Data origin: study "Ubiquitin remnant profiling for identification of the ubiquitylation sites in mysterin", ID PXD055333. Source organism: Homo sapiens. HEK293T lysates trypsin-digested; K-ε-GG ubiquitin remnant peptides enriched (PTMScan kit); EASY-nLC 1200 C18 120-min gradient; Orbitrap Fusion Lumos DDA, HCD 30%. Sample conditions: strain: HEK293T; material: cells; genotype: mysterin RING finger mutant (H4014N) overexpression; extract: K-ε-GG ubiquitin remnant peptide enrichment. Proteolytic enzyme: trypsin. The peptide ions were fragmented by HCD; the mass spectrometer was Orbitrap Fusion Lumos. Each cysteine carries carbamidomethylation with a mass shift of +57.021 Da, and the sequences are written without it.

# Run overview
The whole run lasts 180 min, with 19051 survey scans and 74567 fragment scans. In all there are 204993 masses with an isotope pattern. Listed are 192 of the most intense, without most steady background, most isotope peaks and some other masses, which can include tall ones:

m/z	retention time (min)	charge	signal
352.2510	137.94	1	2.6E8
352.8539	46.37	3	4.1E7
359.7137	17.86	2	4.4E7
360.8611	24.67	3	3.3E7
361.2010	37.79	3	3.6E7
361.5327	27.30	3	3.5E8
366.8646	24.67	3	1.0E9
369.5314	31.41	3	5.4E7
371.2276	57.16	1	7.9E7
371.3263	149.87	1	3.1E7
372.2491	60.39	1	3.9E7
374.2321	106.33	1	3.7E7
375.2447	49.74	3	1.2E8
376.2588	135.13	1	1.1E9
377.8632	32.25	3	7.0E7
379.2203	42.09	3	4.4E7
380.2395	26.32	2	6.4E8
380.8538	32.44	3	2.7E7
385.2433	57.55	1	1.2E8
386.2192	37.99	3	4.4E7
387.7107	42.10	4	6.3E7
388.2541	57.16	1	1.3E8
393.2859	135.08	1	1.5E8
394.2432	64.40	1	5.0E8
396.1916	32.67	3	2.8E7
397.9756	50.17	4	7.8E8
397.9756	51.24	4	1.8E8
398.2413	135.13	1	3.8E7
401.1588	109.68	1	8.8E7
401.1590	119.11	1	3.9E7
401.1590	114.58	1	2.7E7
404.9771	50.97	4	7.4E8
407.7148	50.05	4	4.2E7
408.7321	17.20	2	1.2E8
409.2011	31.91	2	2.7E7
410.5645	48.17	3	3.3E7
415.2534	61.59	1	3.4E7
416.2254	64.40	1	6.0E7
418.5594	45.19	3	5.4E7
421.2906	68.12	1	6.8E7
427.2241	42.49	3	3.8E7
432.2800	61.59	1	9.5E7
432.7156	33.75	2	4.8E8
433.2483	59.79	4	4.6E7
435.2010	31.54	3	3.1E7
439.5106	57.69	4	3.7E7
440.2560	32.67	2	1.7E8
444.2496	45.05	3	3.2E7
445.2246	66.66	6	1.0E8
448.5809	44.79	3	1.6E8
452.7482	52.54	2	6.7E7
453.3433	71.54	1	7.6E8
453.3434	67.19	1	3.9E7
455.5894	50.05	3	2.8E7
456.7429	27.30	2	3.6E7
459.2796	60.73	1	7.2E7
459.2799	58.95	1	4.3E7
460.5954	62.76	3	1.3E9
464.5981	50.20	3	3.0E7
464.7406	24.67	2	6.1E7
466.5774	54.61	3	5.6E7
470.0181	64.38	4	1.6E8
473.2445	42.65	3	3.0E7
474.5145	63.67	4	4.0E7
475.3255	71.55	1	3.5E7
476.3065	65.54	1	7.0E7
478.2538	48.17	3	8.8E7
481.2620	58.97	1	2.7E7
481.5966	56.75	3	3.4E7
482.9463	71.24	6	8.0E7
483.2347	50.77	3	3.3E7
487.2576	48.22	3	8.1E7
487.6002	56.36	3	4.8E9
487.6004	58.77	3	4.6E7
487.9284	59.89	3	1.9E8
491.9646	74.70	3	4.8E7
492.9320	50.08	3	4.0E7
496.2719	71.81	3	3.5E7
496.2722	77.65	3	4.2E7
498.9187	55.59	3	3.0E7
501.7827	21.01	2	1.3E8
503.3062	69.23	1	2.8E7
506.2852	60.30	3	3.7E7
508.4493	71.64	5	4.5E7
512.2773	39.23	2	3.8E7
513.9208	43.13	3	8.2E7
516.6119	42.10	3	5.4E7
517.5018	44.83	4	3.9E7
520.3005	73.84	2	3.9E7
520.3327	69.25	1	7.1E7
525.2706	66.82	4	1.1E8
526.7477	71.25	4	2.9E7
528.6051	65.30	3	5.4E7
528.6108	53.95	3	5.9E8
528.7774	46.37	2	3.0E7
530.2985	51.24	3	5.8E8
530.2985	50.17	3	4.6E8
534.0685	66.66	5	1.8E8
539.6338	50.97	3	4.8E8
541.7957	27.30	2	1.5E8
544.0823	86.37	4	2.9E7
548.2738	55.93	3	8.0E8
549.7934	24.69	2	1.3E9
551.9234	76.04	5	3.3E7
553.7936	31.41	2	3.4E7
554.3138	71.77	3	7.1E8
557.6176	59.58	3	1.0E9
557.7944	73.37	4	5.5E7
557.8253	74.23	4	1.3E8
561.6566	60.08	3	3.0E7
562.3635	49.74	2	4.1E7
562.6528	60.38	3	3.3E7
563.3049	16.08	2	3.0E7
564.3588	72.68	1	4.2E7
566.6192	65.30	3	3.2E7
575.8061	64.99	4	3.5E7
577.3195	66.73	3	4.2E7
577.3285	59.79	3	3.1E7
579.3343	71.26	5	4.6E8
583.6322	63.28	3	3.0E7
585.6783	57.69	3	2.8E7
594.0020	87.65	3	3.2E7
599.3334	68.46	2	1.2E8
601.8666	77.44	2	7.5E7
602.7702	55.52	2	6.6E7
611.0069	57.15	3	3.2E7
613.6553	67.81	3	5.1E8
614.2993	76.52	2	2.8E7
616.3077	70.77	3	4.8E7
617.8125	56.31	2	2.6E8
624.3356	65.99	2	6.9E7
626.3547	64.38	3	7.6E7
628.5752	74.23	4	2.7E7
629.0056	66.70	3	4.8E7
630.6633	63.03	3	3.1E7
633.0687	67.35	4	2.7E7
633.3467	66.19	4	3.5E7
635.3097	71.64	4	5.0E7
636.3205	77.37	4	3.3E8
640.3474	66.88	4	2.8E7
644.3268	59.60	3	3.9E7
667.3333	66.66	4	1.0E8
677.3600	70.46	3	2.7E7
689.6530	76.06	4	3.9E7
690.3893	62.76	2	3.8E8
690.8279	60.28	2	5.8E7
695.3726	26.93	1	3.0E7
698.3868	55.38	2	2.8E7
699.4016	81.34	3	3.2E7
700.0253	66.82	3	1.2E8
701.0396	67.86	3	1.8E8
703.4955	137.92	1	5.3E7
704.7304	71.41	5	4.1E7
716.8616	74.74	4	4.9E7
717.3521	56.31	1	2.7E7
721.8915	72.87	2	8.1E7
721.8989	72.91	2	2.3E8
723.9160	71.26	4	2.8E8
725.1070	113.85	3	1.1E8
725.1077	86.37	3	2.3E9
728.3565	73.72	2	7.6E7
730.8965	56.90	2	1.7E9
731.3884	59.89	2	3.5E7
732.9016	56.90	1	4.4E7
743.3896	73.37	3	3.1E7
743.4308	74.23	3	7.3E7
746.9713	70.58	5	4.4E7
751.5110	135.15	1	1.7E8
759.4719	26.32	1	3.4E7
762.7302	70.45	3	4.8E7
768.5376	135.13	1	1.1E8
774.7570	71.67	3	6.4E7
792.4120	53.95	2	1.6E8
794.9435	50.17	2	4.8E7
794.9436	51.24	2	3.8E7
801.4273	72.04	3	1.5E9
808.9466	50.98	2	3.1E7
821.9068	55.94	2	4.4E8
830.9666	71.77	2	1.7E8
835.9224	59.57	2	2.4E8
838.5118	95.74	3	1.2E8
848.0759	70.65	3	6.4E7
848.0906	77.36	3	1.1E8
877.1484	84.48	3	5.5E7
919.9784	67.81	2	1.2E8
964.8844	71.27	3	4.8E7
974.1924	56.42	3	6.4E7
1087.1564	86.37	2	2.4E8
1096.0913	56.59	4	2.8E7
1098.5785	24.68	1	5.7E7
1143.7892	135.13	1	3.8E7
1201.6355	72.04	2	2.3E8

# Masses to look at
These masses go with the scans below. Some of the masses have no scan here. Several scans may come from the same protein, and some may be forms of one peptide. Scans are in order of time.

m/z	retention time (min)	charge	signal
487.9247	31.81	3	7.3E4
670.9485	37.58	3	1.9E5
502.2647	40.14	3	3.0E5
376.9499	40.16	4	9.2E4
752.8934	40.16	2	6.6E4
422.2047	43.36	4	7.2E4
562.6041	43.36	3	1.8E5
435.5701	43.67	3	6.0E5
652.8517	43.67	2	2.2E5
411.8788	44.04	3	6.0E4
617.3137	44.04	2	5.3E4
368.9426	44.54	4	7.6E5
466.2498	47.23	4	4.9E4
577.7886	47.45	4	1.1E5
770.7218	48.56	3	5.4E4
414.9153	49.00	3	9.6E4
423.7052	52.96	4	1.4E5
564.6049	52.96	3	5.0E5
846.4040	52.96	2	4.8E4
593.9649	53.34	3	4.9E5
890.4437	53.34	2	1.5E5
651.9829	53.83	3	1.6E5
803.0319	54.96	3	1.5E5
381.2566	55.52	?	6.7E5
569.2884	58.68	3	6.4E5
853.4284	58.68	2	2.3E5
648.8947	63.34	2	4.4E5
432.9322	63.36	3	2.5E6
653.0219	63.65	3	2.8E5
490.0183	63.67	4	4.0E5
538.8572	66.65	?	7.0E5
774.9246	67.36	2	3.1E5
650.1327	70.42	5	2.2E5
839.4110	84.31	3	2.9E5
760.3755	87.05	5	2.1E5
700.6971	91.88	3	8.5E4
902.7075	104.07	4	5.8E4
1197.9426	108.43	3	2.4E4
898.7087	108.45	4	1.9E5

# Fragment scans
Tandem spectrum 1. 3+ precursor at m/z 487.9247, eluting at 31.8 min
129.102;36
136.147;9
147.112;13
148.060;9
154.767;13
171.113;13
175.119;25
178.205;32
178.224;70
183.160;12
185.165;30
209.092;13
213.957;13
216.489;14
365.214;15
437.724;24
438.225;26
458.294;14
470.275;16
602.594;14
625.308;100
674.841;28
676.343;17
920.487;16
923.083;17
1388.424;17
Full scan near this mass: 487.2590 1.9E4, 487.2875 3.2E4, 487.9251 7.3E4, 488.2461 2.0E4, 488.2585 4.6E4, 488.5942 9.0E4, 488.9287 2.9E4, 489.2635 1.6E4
Suggested sequence: unknown

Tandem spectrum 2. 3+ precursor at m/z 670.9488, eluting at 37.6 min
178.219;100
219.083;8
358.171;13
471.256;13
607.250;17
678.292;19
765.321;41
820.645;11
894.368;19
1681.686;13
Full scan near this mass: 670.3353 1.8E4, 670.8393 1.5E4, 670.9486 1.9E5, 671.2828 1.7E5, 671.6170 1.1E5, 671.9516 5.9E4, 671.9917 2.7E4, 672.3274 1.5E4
Suggested sequence: DK[GG]ISDSNDQESANCDAK
Confidence: very likely
From: General transcription factor 3C polypeptide 3 (GTF3C3, Q9Y5Q9)
Annotated peaks: 358.171 -> b2, 471.256 -> b3, 607.250 -> y5, 678.292 -> y6, 765.321 -> y7, 894.368 -> y8

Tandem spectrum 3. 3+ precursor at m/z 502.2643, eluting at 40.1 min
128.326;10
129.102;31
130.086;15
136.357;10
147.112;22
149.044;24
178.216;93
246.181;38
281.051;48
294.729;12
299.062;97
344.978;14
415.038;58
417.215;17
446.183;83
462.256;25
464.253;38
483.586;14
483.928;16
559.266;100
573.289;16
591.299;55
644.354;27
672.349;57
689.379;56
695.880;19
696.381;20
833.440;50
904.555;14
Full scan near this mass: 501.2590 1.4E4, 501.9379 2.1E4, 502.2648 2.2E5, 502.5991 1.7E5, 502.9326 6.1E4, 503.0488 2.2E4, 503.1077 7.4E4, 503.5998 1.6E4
Suggested sequence: RCELIK[GG]ESEVK
Confidence: near certain
From: Serine/threonine-protein phosphatase 4 catalytic subunit (PPP4C, P60510)
Annotated peaks: 129.102 -> y1-H2O, 130.086 -> y1-NH3, 147.112 -> y1, 246.181 -> y2, 446.183 -> b3, 462.256 -> y4, 559.266 -> b4, 573.289 -> y5-H2O, 591.299 -> y5, 644.354 -> a5, 672.349 -> b5, 833.440 -> y6

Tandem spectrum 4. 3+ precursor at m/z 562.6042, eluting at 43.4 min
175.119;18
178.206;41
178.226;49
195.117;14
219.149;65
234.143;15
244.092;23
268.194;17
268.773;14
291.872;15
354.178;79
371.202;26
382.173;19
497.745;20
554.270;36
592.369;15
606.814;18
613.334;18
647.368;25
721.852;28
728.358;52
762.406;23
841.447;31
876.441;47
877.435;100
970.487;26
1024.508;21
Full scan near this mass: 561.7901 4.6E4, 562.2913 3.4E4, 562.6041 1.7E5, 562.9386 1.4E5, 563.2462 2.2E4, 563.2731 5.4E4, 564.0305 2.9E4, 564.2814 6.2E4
Suggested sequence: DQTEK[GG]EIDEIHSK
Confidence: near certain
From: E3 ubiquitin-protein ligase RAD18 (RAD18, Q9NS91)
Annotated peaks: 234.143 -> y2, 244.092 -> b2, 354.178 -> y3-NH3, 371.202 -> y3, 606.814 -> y9 2+, 613.334 -> y5, 721.852 -> y11 2+, 728.358 -> y6, 841.447 -> y7, 970.487 -> y8

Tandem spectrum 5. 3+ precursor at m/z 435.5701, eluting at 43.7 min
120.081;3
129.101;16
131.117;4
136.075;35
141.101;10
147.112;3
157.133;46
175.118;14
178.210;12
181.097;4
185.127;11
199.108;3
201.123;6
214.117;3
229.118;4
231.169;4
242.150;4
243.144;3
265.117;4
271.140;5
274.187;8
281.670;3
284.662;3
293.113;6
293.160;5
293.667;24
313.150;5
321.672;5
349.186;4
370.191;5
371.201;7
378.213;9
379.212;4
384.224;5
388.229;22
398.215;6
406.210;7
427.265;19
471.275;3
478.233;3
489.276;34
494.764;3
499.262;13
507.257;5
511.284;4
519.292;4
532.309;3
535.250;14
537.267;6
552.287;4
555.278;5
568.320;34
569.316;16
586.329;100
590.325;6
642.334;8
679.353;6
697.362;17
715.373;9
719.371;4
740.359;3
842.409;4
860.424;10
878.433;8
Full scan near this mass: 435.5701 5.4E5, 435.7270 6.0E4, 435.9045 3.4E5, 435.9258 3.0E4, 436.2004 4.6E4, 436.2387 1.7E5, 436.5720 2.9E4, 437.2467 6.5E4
Suggested sequence: ALK[GG]YEPTNVR
Confidence: near certain
From: General transcription factor 3C polypeptide 3 (GTF3C3, Q9Y5Q9)
Annotated peaks: 136.075 -> immonium Y, 157.133 -> a2, 175.118 -> y1, 181.097 -> PT-H2O internal, 185.127 -> b2, 199.108 -> PT internal, 214.117 -> NV internal, 265.117 -> YE-CO internal, 274.187 -> y2, 284.662 -> y5-H2O 2+, 293.113 -> YE internal, 293.667 -> y5 2+, 313.150 -> PTN internal, 349.186 -> y6-H2O 2+, 371.201 -> y3-NH3, 378.213 -> K[GG]Y-CO internal, 388.229 -> y3, 406.210 -> K[GG]Y internal, 427.265 -> b3, 489.276 -> y4, 507.257 -> b8-H2O 2+, 519.292 -> LK[GG]Y internal, 535.250 -> K[GG]YE internal, 568.320 -> y5-H2O, 586.329 -> y5, 590.325 -> b4, 697.362 -> y6-H2O, 715.373 -> y6, 719.371 -> b5, 860.424 -> y7-H2O, 878.433 -> y7

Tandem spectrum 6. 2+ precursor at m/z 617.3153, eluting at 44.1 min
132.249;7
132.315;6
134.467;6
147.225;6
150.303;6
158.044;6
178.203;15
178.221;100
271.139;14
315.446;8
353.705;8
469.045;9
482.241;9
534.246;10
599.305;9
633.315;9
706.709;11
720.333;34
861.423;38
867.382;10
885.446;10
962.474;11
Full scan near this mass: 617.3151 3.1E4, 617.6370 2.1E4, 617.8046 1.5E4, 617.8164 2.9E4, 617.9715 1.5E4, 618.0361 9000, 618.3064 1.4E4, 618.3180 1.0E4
Suggested sequence: ASLK[GG]WETER
Confidence: very likely
From: Vacuolar-sorting protein SNF8 (SNF8, Q96H20)
Annotated peaks: 534.246 -> y4, 720.333 -> y5, 962.474 -> y6

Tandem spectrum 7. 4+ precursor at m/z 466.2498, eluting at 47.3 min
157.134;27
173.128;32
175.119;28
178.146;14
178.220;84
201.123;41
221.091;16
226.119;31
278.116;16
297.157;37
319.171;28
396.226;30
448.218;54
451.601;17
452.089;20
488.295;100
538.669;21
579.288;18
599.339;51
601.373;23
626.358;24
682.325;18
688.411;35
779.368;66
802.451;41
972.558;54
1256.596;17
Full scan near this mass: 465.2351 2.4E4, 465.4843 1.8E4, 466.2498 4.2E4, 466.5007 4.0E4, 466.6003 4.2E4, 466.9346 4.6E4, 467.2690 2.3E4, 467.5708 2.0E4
Suggested sequence: AIKVEQATK[GG]PSFESGR
Confidence: toss-up
Lower-ranked matches: AIK[GG]VEQATKPSFESGR (toss-up)
The doubt is over which residue is modified.
From: RNA-binding motif protein, X chromosome (RBMX, P38159)
Annotated peaks, taking the likeliest candidate: 157.134 -> a2, 175.119 -> y1, 319.171 -> y3, 448.218 -> y4, 682.325 -> y6, 779.368 -> y7

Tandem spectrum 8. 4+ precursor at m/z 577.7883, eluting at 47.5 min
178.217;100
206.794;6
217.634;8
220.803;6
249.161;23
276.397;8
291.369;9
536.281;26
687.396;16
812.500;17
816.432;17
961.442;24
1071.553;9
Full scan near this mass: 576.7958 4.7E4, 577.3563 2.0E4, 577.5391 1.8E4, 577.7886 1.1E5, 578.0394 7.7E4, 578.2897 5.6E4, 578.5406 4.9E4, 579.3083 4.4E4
Suggested sequence: YLTNEREPYAPGTEGNVK[GG]R
Confidence: toss-up
From: Zinc finger and BTB domain-containing protein 11 (ZBTB11, O95625), if the peptide is right
Annotated peaks: 249.161 -> a2, 536.281 -> y9 2+, 687.396 -> y5, 816.432 -> y6, 1071.553 -> y9

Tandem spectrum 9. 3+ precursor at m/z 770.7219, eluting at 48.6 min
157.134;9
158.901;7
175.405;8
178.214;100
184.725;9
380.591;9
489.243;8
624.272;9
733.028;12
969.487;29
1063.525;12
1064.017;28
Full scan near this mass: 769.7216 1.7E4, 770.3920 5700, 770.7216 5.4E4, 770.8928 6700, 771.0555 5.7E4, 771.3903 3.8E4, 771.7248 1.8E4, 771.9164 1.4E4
Suggested sequence: IAGMSQK[GG]TVTITKEDESTEK
Confidence: long shot
Lower-ranked matches: IAGMSQKTVTITK[GG]EDESTEK (long shot)
The doubt is over which residue is modified.
From: E3 ubiquitin-protein ligase RAD18 (RAD18, Q9NS91), if the peptide is right
Annotated peaks, taking the likeliest candidate: 157.134 -> a2, 733.028 -> y19 3+, 969.487 -> y16 2+, 1063.525 -> y18 2+, 1064.017 -> y18 2+ iso1

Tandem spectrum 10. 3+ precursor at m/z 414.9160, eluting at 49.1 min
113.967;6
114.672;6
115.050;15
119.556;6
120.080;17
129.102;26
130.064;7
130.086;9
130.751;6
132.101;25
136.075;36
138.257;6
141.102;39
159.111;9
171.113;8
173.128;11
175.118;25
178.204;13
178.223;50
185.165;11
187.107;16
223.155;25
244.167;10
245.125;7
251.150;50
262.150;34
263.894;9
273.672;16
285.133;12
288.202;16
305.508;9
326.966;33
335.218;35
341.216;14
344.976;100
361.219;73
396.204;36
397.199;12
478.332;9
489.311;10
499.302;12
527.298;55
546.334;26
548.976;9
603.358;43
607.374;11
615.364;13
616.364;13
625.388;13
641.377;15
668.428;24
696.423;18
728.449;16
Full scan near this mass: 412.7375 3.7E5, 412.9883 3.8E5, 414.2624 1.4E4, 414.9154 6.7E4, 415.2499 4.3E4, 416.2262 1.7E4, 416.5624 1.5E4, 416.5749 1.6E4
Suggested sequence: HLYLIK[GG]VSR
Confidence: near certain
From: General transcription factor 3C polypeptide 3 (GTF3C3, Q9Y5Q9)
Annotated peaks: 136.075 -> immonium Y, 175.118 -> y1, 223.155 -> a2, 245.125 -> y2-NH3, 251.150 -> b2, 262.150 -> y2, 361.219 -> y3, 396.204 -> b3-H2O, 499.302 -> a4, 527.298 -> b4, 603.358 -> y4

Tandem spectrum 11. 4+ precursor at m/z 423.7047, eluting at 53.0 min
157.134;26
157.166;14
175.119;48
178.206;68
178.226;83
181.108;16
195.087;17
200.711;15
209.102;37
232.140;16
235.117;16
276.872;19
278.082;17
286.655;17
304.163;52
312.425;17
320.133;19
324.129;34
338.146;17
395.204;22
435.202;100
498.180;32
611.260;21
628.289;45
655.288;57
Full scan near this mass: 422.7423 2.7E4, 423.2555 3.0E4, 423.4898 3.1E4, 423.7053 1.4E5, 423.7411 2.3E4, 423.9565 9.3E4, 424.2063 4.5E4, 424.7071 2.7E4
Suggested sequence: HAECLK[GG]ALGYMER
Confidence: near certain
From: General transcription factor 3C polypeptide 3 (GTF3C3, Q9Y5Q9)
Annotated peaks: 175.119 -> y1, 181.108 -> a2, 209.102 -> b2, 304.163 -> y2, 320.133 -> b3-H2O, 338.146 -> b3, 435.202 -> y3, 498.180 -> b4, 611.260 -> b5, 655.288 -> y5

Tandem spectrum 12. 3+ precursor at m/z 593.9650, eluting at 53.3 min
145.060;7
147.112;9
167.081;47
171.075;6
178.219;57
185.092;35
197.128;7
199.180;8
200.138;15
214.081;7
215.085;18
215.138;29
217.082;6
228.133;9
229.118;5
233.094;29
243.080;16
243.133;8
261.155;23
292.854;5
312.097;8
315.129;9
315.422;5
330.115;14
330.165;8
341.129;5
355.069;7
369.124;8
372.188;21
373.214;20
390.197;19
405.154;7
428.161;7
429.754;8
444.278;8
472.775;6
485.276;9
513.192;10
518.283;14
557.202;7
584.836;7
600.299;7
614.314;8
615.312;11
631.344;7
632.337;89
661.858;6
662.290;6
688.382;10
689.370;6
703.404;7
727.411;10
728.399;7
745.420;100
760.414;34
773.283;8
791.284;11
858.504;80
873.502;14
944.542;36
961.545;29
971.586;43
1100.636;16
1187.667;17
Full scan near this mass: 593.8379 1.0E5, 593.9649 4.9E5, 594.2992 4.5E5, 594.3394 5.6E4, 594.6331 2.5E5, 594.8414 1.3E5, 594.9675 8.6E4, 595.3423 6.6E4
Suggested sequence: EMSGSTSELLIK[GG]ENK
Confidence: near certain
From: E3 ubiquitin-protein ligase RAD18 (RAD18, Q9NS91)
Annotated peaks: 145.060 -> SG internal, 147.112 -> y1, 215.138 -> EL-CO internal, 217.082 -> SE internal, 233.094 -> a2, 243.080 -> b2-H2O, 243.133 -> EL internal, 261.155 -> y2, 330.115 -> b3-H2O, 330.165 -> SEL internal, 372.188 -> y3-H2O, 373.214 -> y5 2+, 390.197 -> y3, 429.754 -> y6 2+, 614.314 -> y4-H2O, 615.312 -> y4-NH3, 632.337 -> y4, 688.382 -> y11 2+, 727.411 -> y5-H2O, 728.399 -> y5-NH3, 745.420 -> y5, 760.414 -> y13 2+, 791.284 -> b8-H2O, 858.504 -> y6, 971.586 -> y7, 1100.636 -> y8, 1187.667 -> y9

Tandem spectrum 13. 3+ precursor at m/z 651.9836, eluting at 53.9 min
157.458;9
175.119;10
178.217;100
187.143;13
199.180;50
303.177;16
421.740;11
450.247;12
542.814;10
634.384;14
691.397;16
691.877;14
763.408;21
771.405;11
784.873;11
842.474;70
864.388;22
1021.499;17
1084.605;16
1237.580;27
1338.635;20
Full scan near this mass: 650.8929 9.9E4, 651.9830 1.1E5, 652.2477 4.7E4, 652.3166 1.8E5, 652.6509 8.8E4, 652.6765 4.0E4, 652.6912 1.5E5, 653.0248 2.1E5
Suggested sequence: IICTGATSEEEAK[GG]FGAR
Confidence: near certain
From: TATA box-binding protein-like 1 (TBPL1, P62380)
Annotated peaks: 175.119 -> y1, 199.180 -> a2, 303.177 -> y3, 450.247 -> y4, 763.408 -> y6, 864.388 -> y15 2+, 1021.499 -> y8, 1237.580 -> y10, 1338.635 -> y11

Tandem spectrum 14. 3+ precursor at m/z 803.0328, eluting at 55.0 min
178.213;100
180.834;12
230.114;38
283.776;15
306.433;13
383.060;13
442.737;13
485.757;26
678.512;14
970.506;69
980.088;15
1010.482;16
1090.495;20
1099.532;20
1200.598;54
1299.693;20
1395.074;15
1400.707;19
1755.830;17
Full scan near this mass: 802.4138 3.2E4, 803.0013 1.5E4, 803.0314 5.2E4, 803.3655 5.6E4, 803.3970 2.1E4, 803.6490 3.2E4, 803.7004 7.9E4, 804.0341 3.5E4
Suggested sequence: TQCPTCCVTVTEPDLK[GG]NNR
Confidence: very likely
From: E3 ubiquitin-protein ligase RAD18 (RAD18, Q9NS91)
Annotated peaks: 230.114 -> b2, 485.757 -> y7 2+, 970.506 -> y7, 1200.598 -> y9, 1400.707 -> y11

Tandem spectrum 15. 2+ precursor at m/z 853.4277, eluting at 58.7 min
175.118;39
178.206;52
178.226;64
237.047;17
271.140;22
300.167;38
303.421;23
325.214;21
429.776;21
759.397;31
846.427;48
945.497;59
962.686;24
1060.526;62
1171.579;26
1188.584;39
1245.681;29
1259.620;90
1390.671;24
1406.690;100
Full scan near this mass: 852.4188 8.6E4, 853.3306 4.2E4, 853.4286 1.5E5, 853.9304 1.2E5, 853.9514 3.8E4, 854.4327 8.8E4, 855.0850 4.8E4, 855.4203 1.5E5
Suggested sequence: GK[GG]FAQDVSQDDLIR
Confidence: near certain
From: Vacuolar-sorting protein SNF8 (SNF8, Q96H20)
Annotated peaks: 175.118 -> y1, 300.167 -> b2, 759.397 -> y6, 846.427 -> y7, 945.497 -> y8, 1060.526 -> y9, 1188.584 -> y10, 1259.620 -> y11, 1406.690 -> y12

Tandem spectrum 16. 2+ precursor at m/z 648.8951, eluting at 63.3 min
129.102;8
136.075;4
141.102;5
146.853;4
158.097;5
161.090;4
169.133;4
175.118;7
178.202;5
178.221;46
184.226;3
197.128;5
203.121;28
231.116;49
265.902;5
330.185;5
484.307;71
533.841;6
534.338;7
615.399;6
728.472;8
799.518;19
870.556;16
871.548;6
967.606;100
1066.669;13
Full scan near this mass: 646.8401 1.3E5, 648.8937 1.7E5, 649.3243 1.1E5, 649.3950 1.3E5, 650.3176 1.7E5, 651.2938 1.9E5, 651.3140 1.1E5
Suggested sequence: MVVPAALK[GG]VVR
Confidence: near certain
From: Large ribosomal subunit protein uL13 (RPL13A, P40429) (or a close relative)
Annotated peaks: 169.133 -> VP-CO internal, 175.118 -> y1, 197.128 -> VP internal, 203.121 -> a2, 231.116 -> b2, 330.185 -> b3, 484.307 -> y8 2+, 533.841 -> y9 2+, 534.338 -> y9 2+ iso1, 615.399 -> y4, 728.472 -> y5, 799.518 -> y6, 870.556 -> y7, 967.606 -> y8, 1066.669 -> y9

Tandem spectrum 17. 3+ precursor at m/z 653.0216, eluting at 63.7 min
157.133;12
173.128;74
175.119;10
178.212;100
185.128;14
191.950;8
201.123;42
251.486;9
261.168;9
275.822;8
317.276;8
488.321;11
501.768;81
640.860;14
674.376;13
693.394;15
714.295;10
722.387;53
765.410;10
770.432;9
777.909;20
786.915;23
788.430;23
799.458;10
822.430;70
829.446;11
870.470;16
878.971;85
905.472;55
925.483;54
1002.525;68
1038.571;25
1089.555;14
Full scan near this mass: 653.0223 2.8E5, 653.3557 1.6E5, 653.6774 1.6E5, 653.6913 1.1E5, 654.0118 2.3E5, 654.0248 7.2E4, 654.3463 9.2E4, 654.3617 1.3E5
Suggested sequence: SILAEYK[GG]IHNADVTLR
Confidence: near certain
From: Developmentally-regulated GTP-binding protein 1 (DRG1, Q9Y295)
Annotated peaks: 157.133 -> LA-CO internal, 173.128 -> a2, 175.119 -> y1, 185.128 -> LA internal, 201.123 -> b2, 488.321 -> y4, 640.860 -> y10 2+, 674.376 -> y6, 722.387 -> y11 2+, 777.909 -> y12-H2O 2+, 786.915 -> y12 2+, 788.430 -> y7, 822.430 -> y13 2+, 870.470 -> y14-NH3 2+, 878.971 -> y14 2+, 925.483 -> y8, 1038.571 -> y9

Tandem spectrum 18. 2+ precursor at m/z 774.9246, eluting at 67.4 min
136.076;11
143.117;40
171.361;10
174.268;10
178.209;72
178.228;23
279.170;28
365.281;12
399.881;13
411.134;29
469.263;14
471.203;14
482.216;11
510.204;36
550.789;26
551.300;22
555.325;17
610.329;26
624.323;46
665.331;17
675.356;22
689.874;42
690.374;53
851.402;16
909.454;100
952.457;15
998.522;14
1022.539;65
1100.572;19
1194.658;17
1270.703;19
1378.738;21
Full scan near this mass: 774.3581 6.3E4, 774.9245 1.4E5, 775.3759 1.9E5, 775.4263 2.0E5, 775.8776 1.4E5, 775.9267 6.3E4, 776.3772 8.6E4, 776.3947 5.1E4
Suggested sequence: GIPSK[GG]KPVADYFL
Confidence: likely
Lower-ranked matches: GIPSKK[GG]PVADYFL (long shot)
The doubt is over which residue is modified.
From: Serine/threonine-protein phosphatase 4 catalytic subunit (PPP4C, P60510)
Annotated peaks, taking the likeliest candidate: 136.076 -> immonium Y, 143.117 -> a2, 279.170 -> y2, 555.325 -> PSK[GG]K internal, 689.874 -> y11 2+, 690.374 -> y11 2+ iso1, 1194.658 -> y9, 1378.738 -> y11

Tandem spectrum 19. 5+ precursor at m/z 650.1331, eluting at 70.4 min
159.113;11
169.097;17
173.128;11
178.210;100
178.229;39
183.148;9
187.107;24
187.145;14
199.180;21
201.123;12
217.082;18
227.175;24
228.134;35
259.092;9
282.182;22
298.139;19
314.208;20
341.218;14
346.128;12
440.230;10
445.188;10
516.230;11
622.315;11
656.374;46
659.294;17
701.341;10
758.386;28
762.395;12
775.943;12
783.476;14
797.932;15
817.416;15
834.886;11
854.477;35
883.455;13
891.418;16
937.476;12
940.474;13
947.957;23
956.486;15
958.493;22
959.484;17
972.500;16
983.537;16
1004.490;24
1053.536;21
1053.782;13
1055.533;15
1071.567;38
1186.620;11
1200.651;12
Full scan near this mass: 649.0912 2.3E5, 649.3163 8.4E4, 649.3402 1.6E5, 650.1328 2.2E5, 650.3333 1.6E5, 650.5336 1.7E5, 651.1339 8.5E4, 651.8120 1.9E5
Suggested sequence: none found

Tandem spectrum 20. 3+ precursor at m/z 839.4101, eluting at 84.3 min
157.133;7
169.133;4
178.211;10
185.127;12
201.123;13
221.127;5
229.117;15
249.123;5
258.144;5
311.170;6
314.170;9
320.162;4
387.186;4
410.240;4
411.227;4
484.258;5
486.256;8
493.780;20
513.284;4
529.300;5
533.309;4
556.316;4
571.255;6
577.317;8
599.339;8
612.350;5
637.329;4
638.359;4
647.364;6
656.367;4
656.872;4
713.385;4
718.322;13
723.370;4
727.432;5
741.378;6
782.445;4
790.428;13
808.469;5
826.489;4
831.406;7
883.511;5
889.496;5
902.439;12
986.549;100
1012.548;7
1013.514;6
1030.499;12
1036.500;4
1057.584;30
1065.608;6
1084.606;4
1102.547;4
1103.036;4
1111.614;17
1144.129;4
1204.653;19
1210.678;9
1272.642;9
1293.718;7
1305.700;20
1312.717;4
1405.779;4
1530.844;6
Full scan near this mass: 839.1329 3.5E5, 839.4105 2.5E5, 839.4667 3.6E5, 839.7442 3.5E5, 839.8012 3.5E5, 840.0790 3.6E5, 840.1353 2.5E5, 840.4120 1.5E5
Suggested sequence: LAEMSLEQDNIK[GG]QAIFCYTK
Confidence: near certain
From: General transcription factor 3C polypeptide 3 (GTF3C3, Q9Y5Q9)
Annotated peaks: 157.133 -> a2, 185.127 -> b2, 314.170 -> b3, 411.227 -> y3, 571.255 -> y4, 718.322 -> y5, 741.378 -> y11-H2O 2+, 831.406 -> y6, 902.439 -> b8, 1030.499 -> y8, 1036.500 -> y16 2+, 1272.642 -> y9
Likely interfering peptide: VETGVLKPGMVVTFAPVNVTTEVK [z=3] - 229.117 -> b2, 387.186 -> b4, 486.256 -> b5, 577.317 -> y5, 599.339 -> b6, 727.432 -> b7, 790.428 -> y7, 889.496 -> y8, 986.549 -> y9, 1012.548 -> b10, 1057.584 -> y10, 1111.614 -> b11, 1204.653 -> y11, 1210.678 -> b12, 1305.700 -> y12

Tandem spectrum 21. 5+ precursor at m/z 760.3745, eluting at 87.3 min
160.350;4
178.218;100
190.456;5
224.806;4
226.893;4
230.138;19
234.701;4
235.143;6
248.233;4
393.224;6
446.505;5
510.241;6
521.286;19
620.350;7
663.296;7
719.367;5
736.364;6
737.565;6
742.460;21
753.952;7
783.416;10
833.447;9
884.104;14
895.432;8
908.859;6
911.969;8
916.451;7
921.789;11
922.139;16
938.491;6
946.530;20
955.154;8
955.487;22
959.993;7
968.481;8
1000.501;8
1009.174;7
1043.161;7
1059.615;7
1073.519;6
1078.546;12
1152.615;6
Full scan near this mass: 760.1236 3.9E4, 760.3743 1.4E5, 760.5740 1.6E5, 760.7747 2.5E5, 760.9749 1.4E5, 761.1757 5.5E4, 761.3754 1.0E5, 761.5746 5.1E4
Suggested sequence: NPENHALCVLN[Deamidated]GHNAFVSGSFK[GG]HALGQYVQAFR
Confidence: toss-up
Lower-ranked matches: NPENHALCVLNGHNAFVSGSFK[GG]HALGQYVQAFR isolated at M+1 (long shot); NPENHALCVLNGHN[Deamidated]AFVSGSFK[GG]HALGQYVQAFR (long shot)
A deamidated peptide is hard to tell from a heavier isotope of the unmodified one.
From: General transcription factor 3C polypeptide 3 (GTF3C3, Q9Y5Q9), if the peptide is right
Annotated peaks, taking the likeliest candidate: 393.224 -> y3, 521.286 -> y4, 620.350 -> y5, 663.296 -> b6, 719.367 -> y18 3+, 737.565 -> y32 5+, 783.416 -> y6, 884.104 -> y23 3+, 911.969 -> y15 2+, 921.789 -> y24 3+, 955.487 -> y16 2+, 968.481 -> y8, 1078.546 -> y18 2+, 1152.615 -> y10

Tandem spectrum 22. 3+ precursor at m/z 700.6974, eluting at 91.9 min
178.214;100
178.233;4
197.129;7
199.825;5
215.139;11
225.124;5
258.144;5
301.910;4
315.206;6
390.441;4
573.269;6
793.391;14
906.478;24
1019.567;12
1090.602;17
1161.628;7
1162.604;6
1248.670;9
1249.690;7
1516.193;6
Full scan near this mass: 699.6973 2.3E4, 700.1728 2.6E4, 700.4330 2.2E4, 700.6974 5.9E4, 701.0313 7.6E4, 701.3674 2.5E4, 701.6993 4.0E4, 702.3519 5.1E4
Suggested sequence: ELEYFGLSAAILDK[GG]NFR
Confidence: very likely
From: General transcription factor 3C polypeptide 3 (GTF3C3, Q9Y5Q9)
Annotated peaks: 215.139 -> a2, 225.124 -> b2-H2O, 258.144 -> GLS internal, 793.391 -> y5, 906.478 -> y6, 1019.567 -> y7, 1090.602 -> y8, 1161.628 -> y9, 1248.670 -> y10

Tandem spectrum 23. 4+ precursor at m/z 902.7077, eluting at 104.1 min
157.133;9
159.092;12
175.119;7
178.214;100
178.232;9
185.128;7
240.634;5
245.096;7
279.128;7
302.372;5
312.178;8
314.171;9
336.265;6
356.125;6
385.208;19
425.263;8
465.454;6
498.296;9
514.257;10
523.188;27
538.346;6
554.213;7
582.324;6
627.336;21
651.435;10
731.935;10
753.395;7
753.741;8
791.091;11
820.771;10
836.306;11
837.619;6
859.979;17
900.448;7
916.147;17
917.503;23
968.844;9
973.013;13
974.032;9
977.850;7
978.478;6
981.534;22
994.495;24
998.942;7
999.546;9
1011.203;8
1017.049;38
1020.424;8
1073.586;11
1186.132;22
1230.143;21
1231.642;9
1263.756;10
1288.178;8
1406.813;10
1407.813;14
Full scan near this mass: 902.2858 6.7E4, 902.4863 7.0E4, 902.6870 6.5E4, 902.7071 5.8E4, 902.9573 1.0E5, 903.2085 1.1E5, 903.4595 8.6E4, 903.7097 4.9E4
Suggested sequence: ALEALEPM[Oxidation]YDPDTLAQDANAAQQELK[GG]LLLHR
Confidence: near certain
From: General transcription factor 3C polypeptide 3 (GTF3C3, Q9Y5Q9)
Annotated peaks: 157.133 -> a2, 175.119 -> y1, 185.128 -> b2, 245.096 -> PM[Oxidation] internal, 312.178 -> y2, 314.171 -> b3, 385.208 -> b4, 425.263 -> y3, 498.296 -> b5, 523.188 -> PM[Oxidation]YD internal, 538.346 -> y4, 627.336 -> b6, 651.435 -> y5, 731.935 -> y11 2+, 859.979 -> y14 2+, 917.503 -> y15 2+, 973.013 -> y16-NH3 2+, 981.534 -> y16 2+, 994.495 -> y25 3+, 1017.049 -> y17 2+, 1073.586 -> y18 2+, 1230.143 -> y21 2+, 1263.756 -> y9

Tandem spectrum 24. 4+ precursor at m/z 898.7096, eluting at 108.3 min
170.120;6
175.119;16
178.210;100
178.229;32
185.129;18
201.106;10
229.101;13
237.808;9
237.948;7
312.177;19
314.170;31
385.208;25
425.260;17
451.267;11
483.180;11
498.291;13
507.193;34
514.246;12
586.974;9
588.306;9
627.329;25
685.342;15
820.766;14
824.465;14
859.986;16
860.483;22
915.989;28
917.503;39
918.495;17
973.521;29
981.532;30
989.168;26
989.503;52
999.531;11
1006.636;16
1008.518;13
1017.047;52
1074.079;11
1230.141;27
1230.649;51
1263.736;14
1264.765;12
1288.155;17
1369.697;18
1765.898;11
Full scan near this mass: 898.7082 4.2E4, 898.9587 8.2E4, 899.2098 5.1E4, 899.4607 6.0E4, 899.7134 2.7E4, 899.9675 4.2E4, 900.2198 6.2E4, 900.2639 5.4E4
Compared with scan 23, the neutral mass is about 15.99 Da lighter. Shared peaks include scan 23's y2, y3, y9, y14 2+, y15 2+, y16 2+, y17 2+ and y21 2+. Moved by the same mass, divided by the ion's charge: that scan's y25 3+ to 989.168.
Suggested sequence: ALEALEPMYDPDTLAQDANAAQQELK[GG]LLLHR
Confidence: near certain
From: General transcription factor 3C polypeptide 3 (GTF3C3, Q9Y5Q9)
Annotated peaks: 175.119 -> y1, 185.129 -> b2, 201.106 -> PM-CO internal, 229.101 -> PM internal, 312.177 -> y2, 314.170 -> b3, 385.208 -> b4, 425.260 -> y3, 498.291 -> b5, 507.193 -> PMYD internal, 627.329 -> b6, 824.465 -> y13 2+, 859.986 -> y14 2+, 860.483 -> y14 2+ iso1, 917.503 -> y15 2+, 981.532 -> y16 2+, 989.168 -> y25 3+, 989.503 -> y25 3+ iso1, 1006.636 -> y7, 1008.518 -> y17-NH3 2+, 1017.047 -> y17 2+, 1230.141 -> y21 2+, 1230.649 -> y21 2+ iso1, 1263.736 -> y9

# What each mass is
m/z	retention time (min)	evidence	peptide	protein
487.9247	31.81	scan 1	unassigned	-
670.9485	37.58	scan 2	DK[GG]ISDSNDQESANCDAK	GTF3C3
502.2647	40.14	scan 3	RCELIK[GG]ESEVK	PPP4C
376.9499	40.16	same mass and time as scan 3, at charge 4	RCELIK[GG]ESEVK	PPP4C
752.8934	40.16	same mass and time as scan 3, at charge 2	RCELIK[GG]ESEVK	PPP4C
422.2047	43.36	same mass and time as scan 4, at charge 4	DQTEK[GG]EIDEIHSK	RAD18
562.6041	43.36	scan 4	DQTEK[GG]EIDEIHSK	RAD18
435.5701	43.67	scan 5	ALK[GG]YEPTNVR	GTF3C3
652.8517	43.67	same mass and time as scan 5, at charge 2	ALK[GG]YEPTNVR	GTF3C3
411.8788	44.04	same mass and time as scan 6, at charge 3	ASLK[GG]WETER	SNF8
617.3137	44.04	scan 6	ASLK[GG]WETER	SNF8
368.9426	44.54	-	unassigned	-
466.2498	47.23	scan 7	AIKVEQATK[GG]PSFESGR (site uncertain)	RBMX
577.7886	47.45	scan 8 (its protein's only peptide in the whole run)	YLTNEREPYAPGTEGNVK[GG]R (uncertain)	ZBTB11, if the peptide is right (rests on one peptide)
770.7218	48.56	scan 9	IAGMSQK[GG]TVTITKEDESTEK (only a guess)	RAD18, if the peptide is right
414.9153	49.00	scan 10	HLYLIK[GG]VSR	GTF3C3
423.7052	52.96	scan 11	HAECLK[GG]ALGYMER	GTF3C3
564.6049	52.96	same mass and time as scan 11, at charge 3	HAECLK[GG]ALGYMER	GTF3C3
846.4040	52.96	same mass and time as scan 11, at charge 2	HAECLK[GG]ALGYMER	GTF3C3
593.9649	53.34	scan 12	EMSGSTSELLIK[GG]ENK	RAD18
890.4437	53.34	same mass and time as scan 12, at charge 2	EMSGSTSELLIK[GG]ENK	RAD18
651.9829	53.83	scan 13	IICTGATSEEEAK[GG]FGAR	TBPL1
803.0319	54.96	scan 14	TQCPTCCVTVTEPDLK[GG]NNR	RAD18
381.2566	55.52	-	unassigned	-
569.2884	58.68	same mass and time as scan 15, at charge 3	GK[GG]FAQDVSQDDLIR	SNF8
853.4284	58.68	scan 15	GK[GG]FAQDVSQDDLIR	SNF8
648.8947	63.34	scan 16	MVVPAALK[GG]VVR	RPL13A (or a close relative)
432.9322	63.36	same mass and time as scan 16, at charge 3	MVVPAALK[GG]VVR	RPL13A (or a close relative)
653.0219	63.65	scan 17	SILAEYK[GG]IHNADVTLR	DRG1
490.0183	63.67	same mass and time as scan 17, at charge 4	SILAEYK[GG]IHNADVTLR	DRG1
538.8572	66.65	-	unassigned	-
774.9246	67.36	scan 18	GIPSK[GG]KPVADYFL (site uncertain)	PPP4C
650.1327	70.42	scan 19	unassigned	-
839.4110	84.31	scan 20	LAEMSLEQDNIK[GG]QAIFCYTK	GTF3C3
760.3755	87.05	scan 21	NPENHALCVLN[Deamidated]GHNAFVSGSFK[GG]HALGQYVQAFR (uncertain)	GTF3C3, if the peptide is right
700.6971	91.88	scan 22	ELEYFGLSAAILDK[GG]NFR	GTF3C3
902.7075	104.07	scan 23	ALEALEPM[Oxidation]YDPDTLAQDANAAQQELK[GG]LLLHR	GTF3C3
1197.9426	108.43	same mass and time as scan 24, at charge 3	ALEALEPMYDPDTLAQDANAAQQELK[GG]LLLHR	GTF3C3
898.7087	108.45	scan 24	ALEALEPMYDPDTLAQDANAAQQELK[GG]LLLHR	GTF3C3

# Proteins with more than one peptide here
- Scans 2, 5, 10, 11, 20, 22, 23 and 24: 7 peptides of General transcription factor 3C polypeptide 3 (GTF3C3, Q9Y5Q9). These scans cover residues 223-252, 462-474, 509-539, 585-610 and 667-683 of its 886 residues. Scan 21 may belong here too.
- Scans 3 and 18: 2 peptides of Serine/threonine-protein phosphatase 4 catalytic subunit (PPP4C, P60510). These scans cover residues 16-26 and 295-307 of its 307 residues.
- Scans 4, 12 and 14: 3 peptides of E3 ubiquitin-protein ligase RAD18 (RAD18, Q9NS91). These scans cover residues 58-76, 140-154 and 329-341 of its 495 residues. Scan 9 may belong here too.
- Scans 6 and 15: 2 peptides of Vacuolar-sorting protein SNF8 (SNF8, Q96H20). These scans cover residues 133-146 and 200-208 of its 258 residues.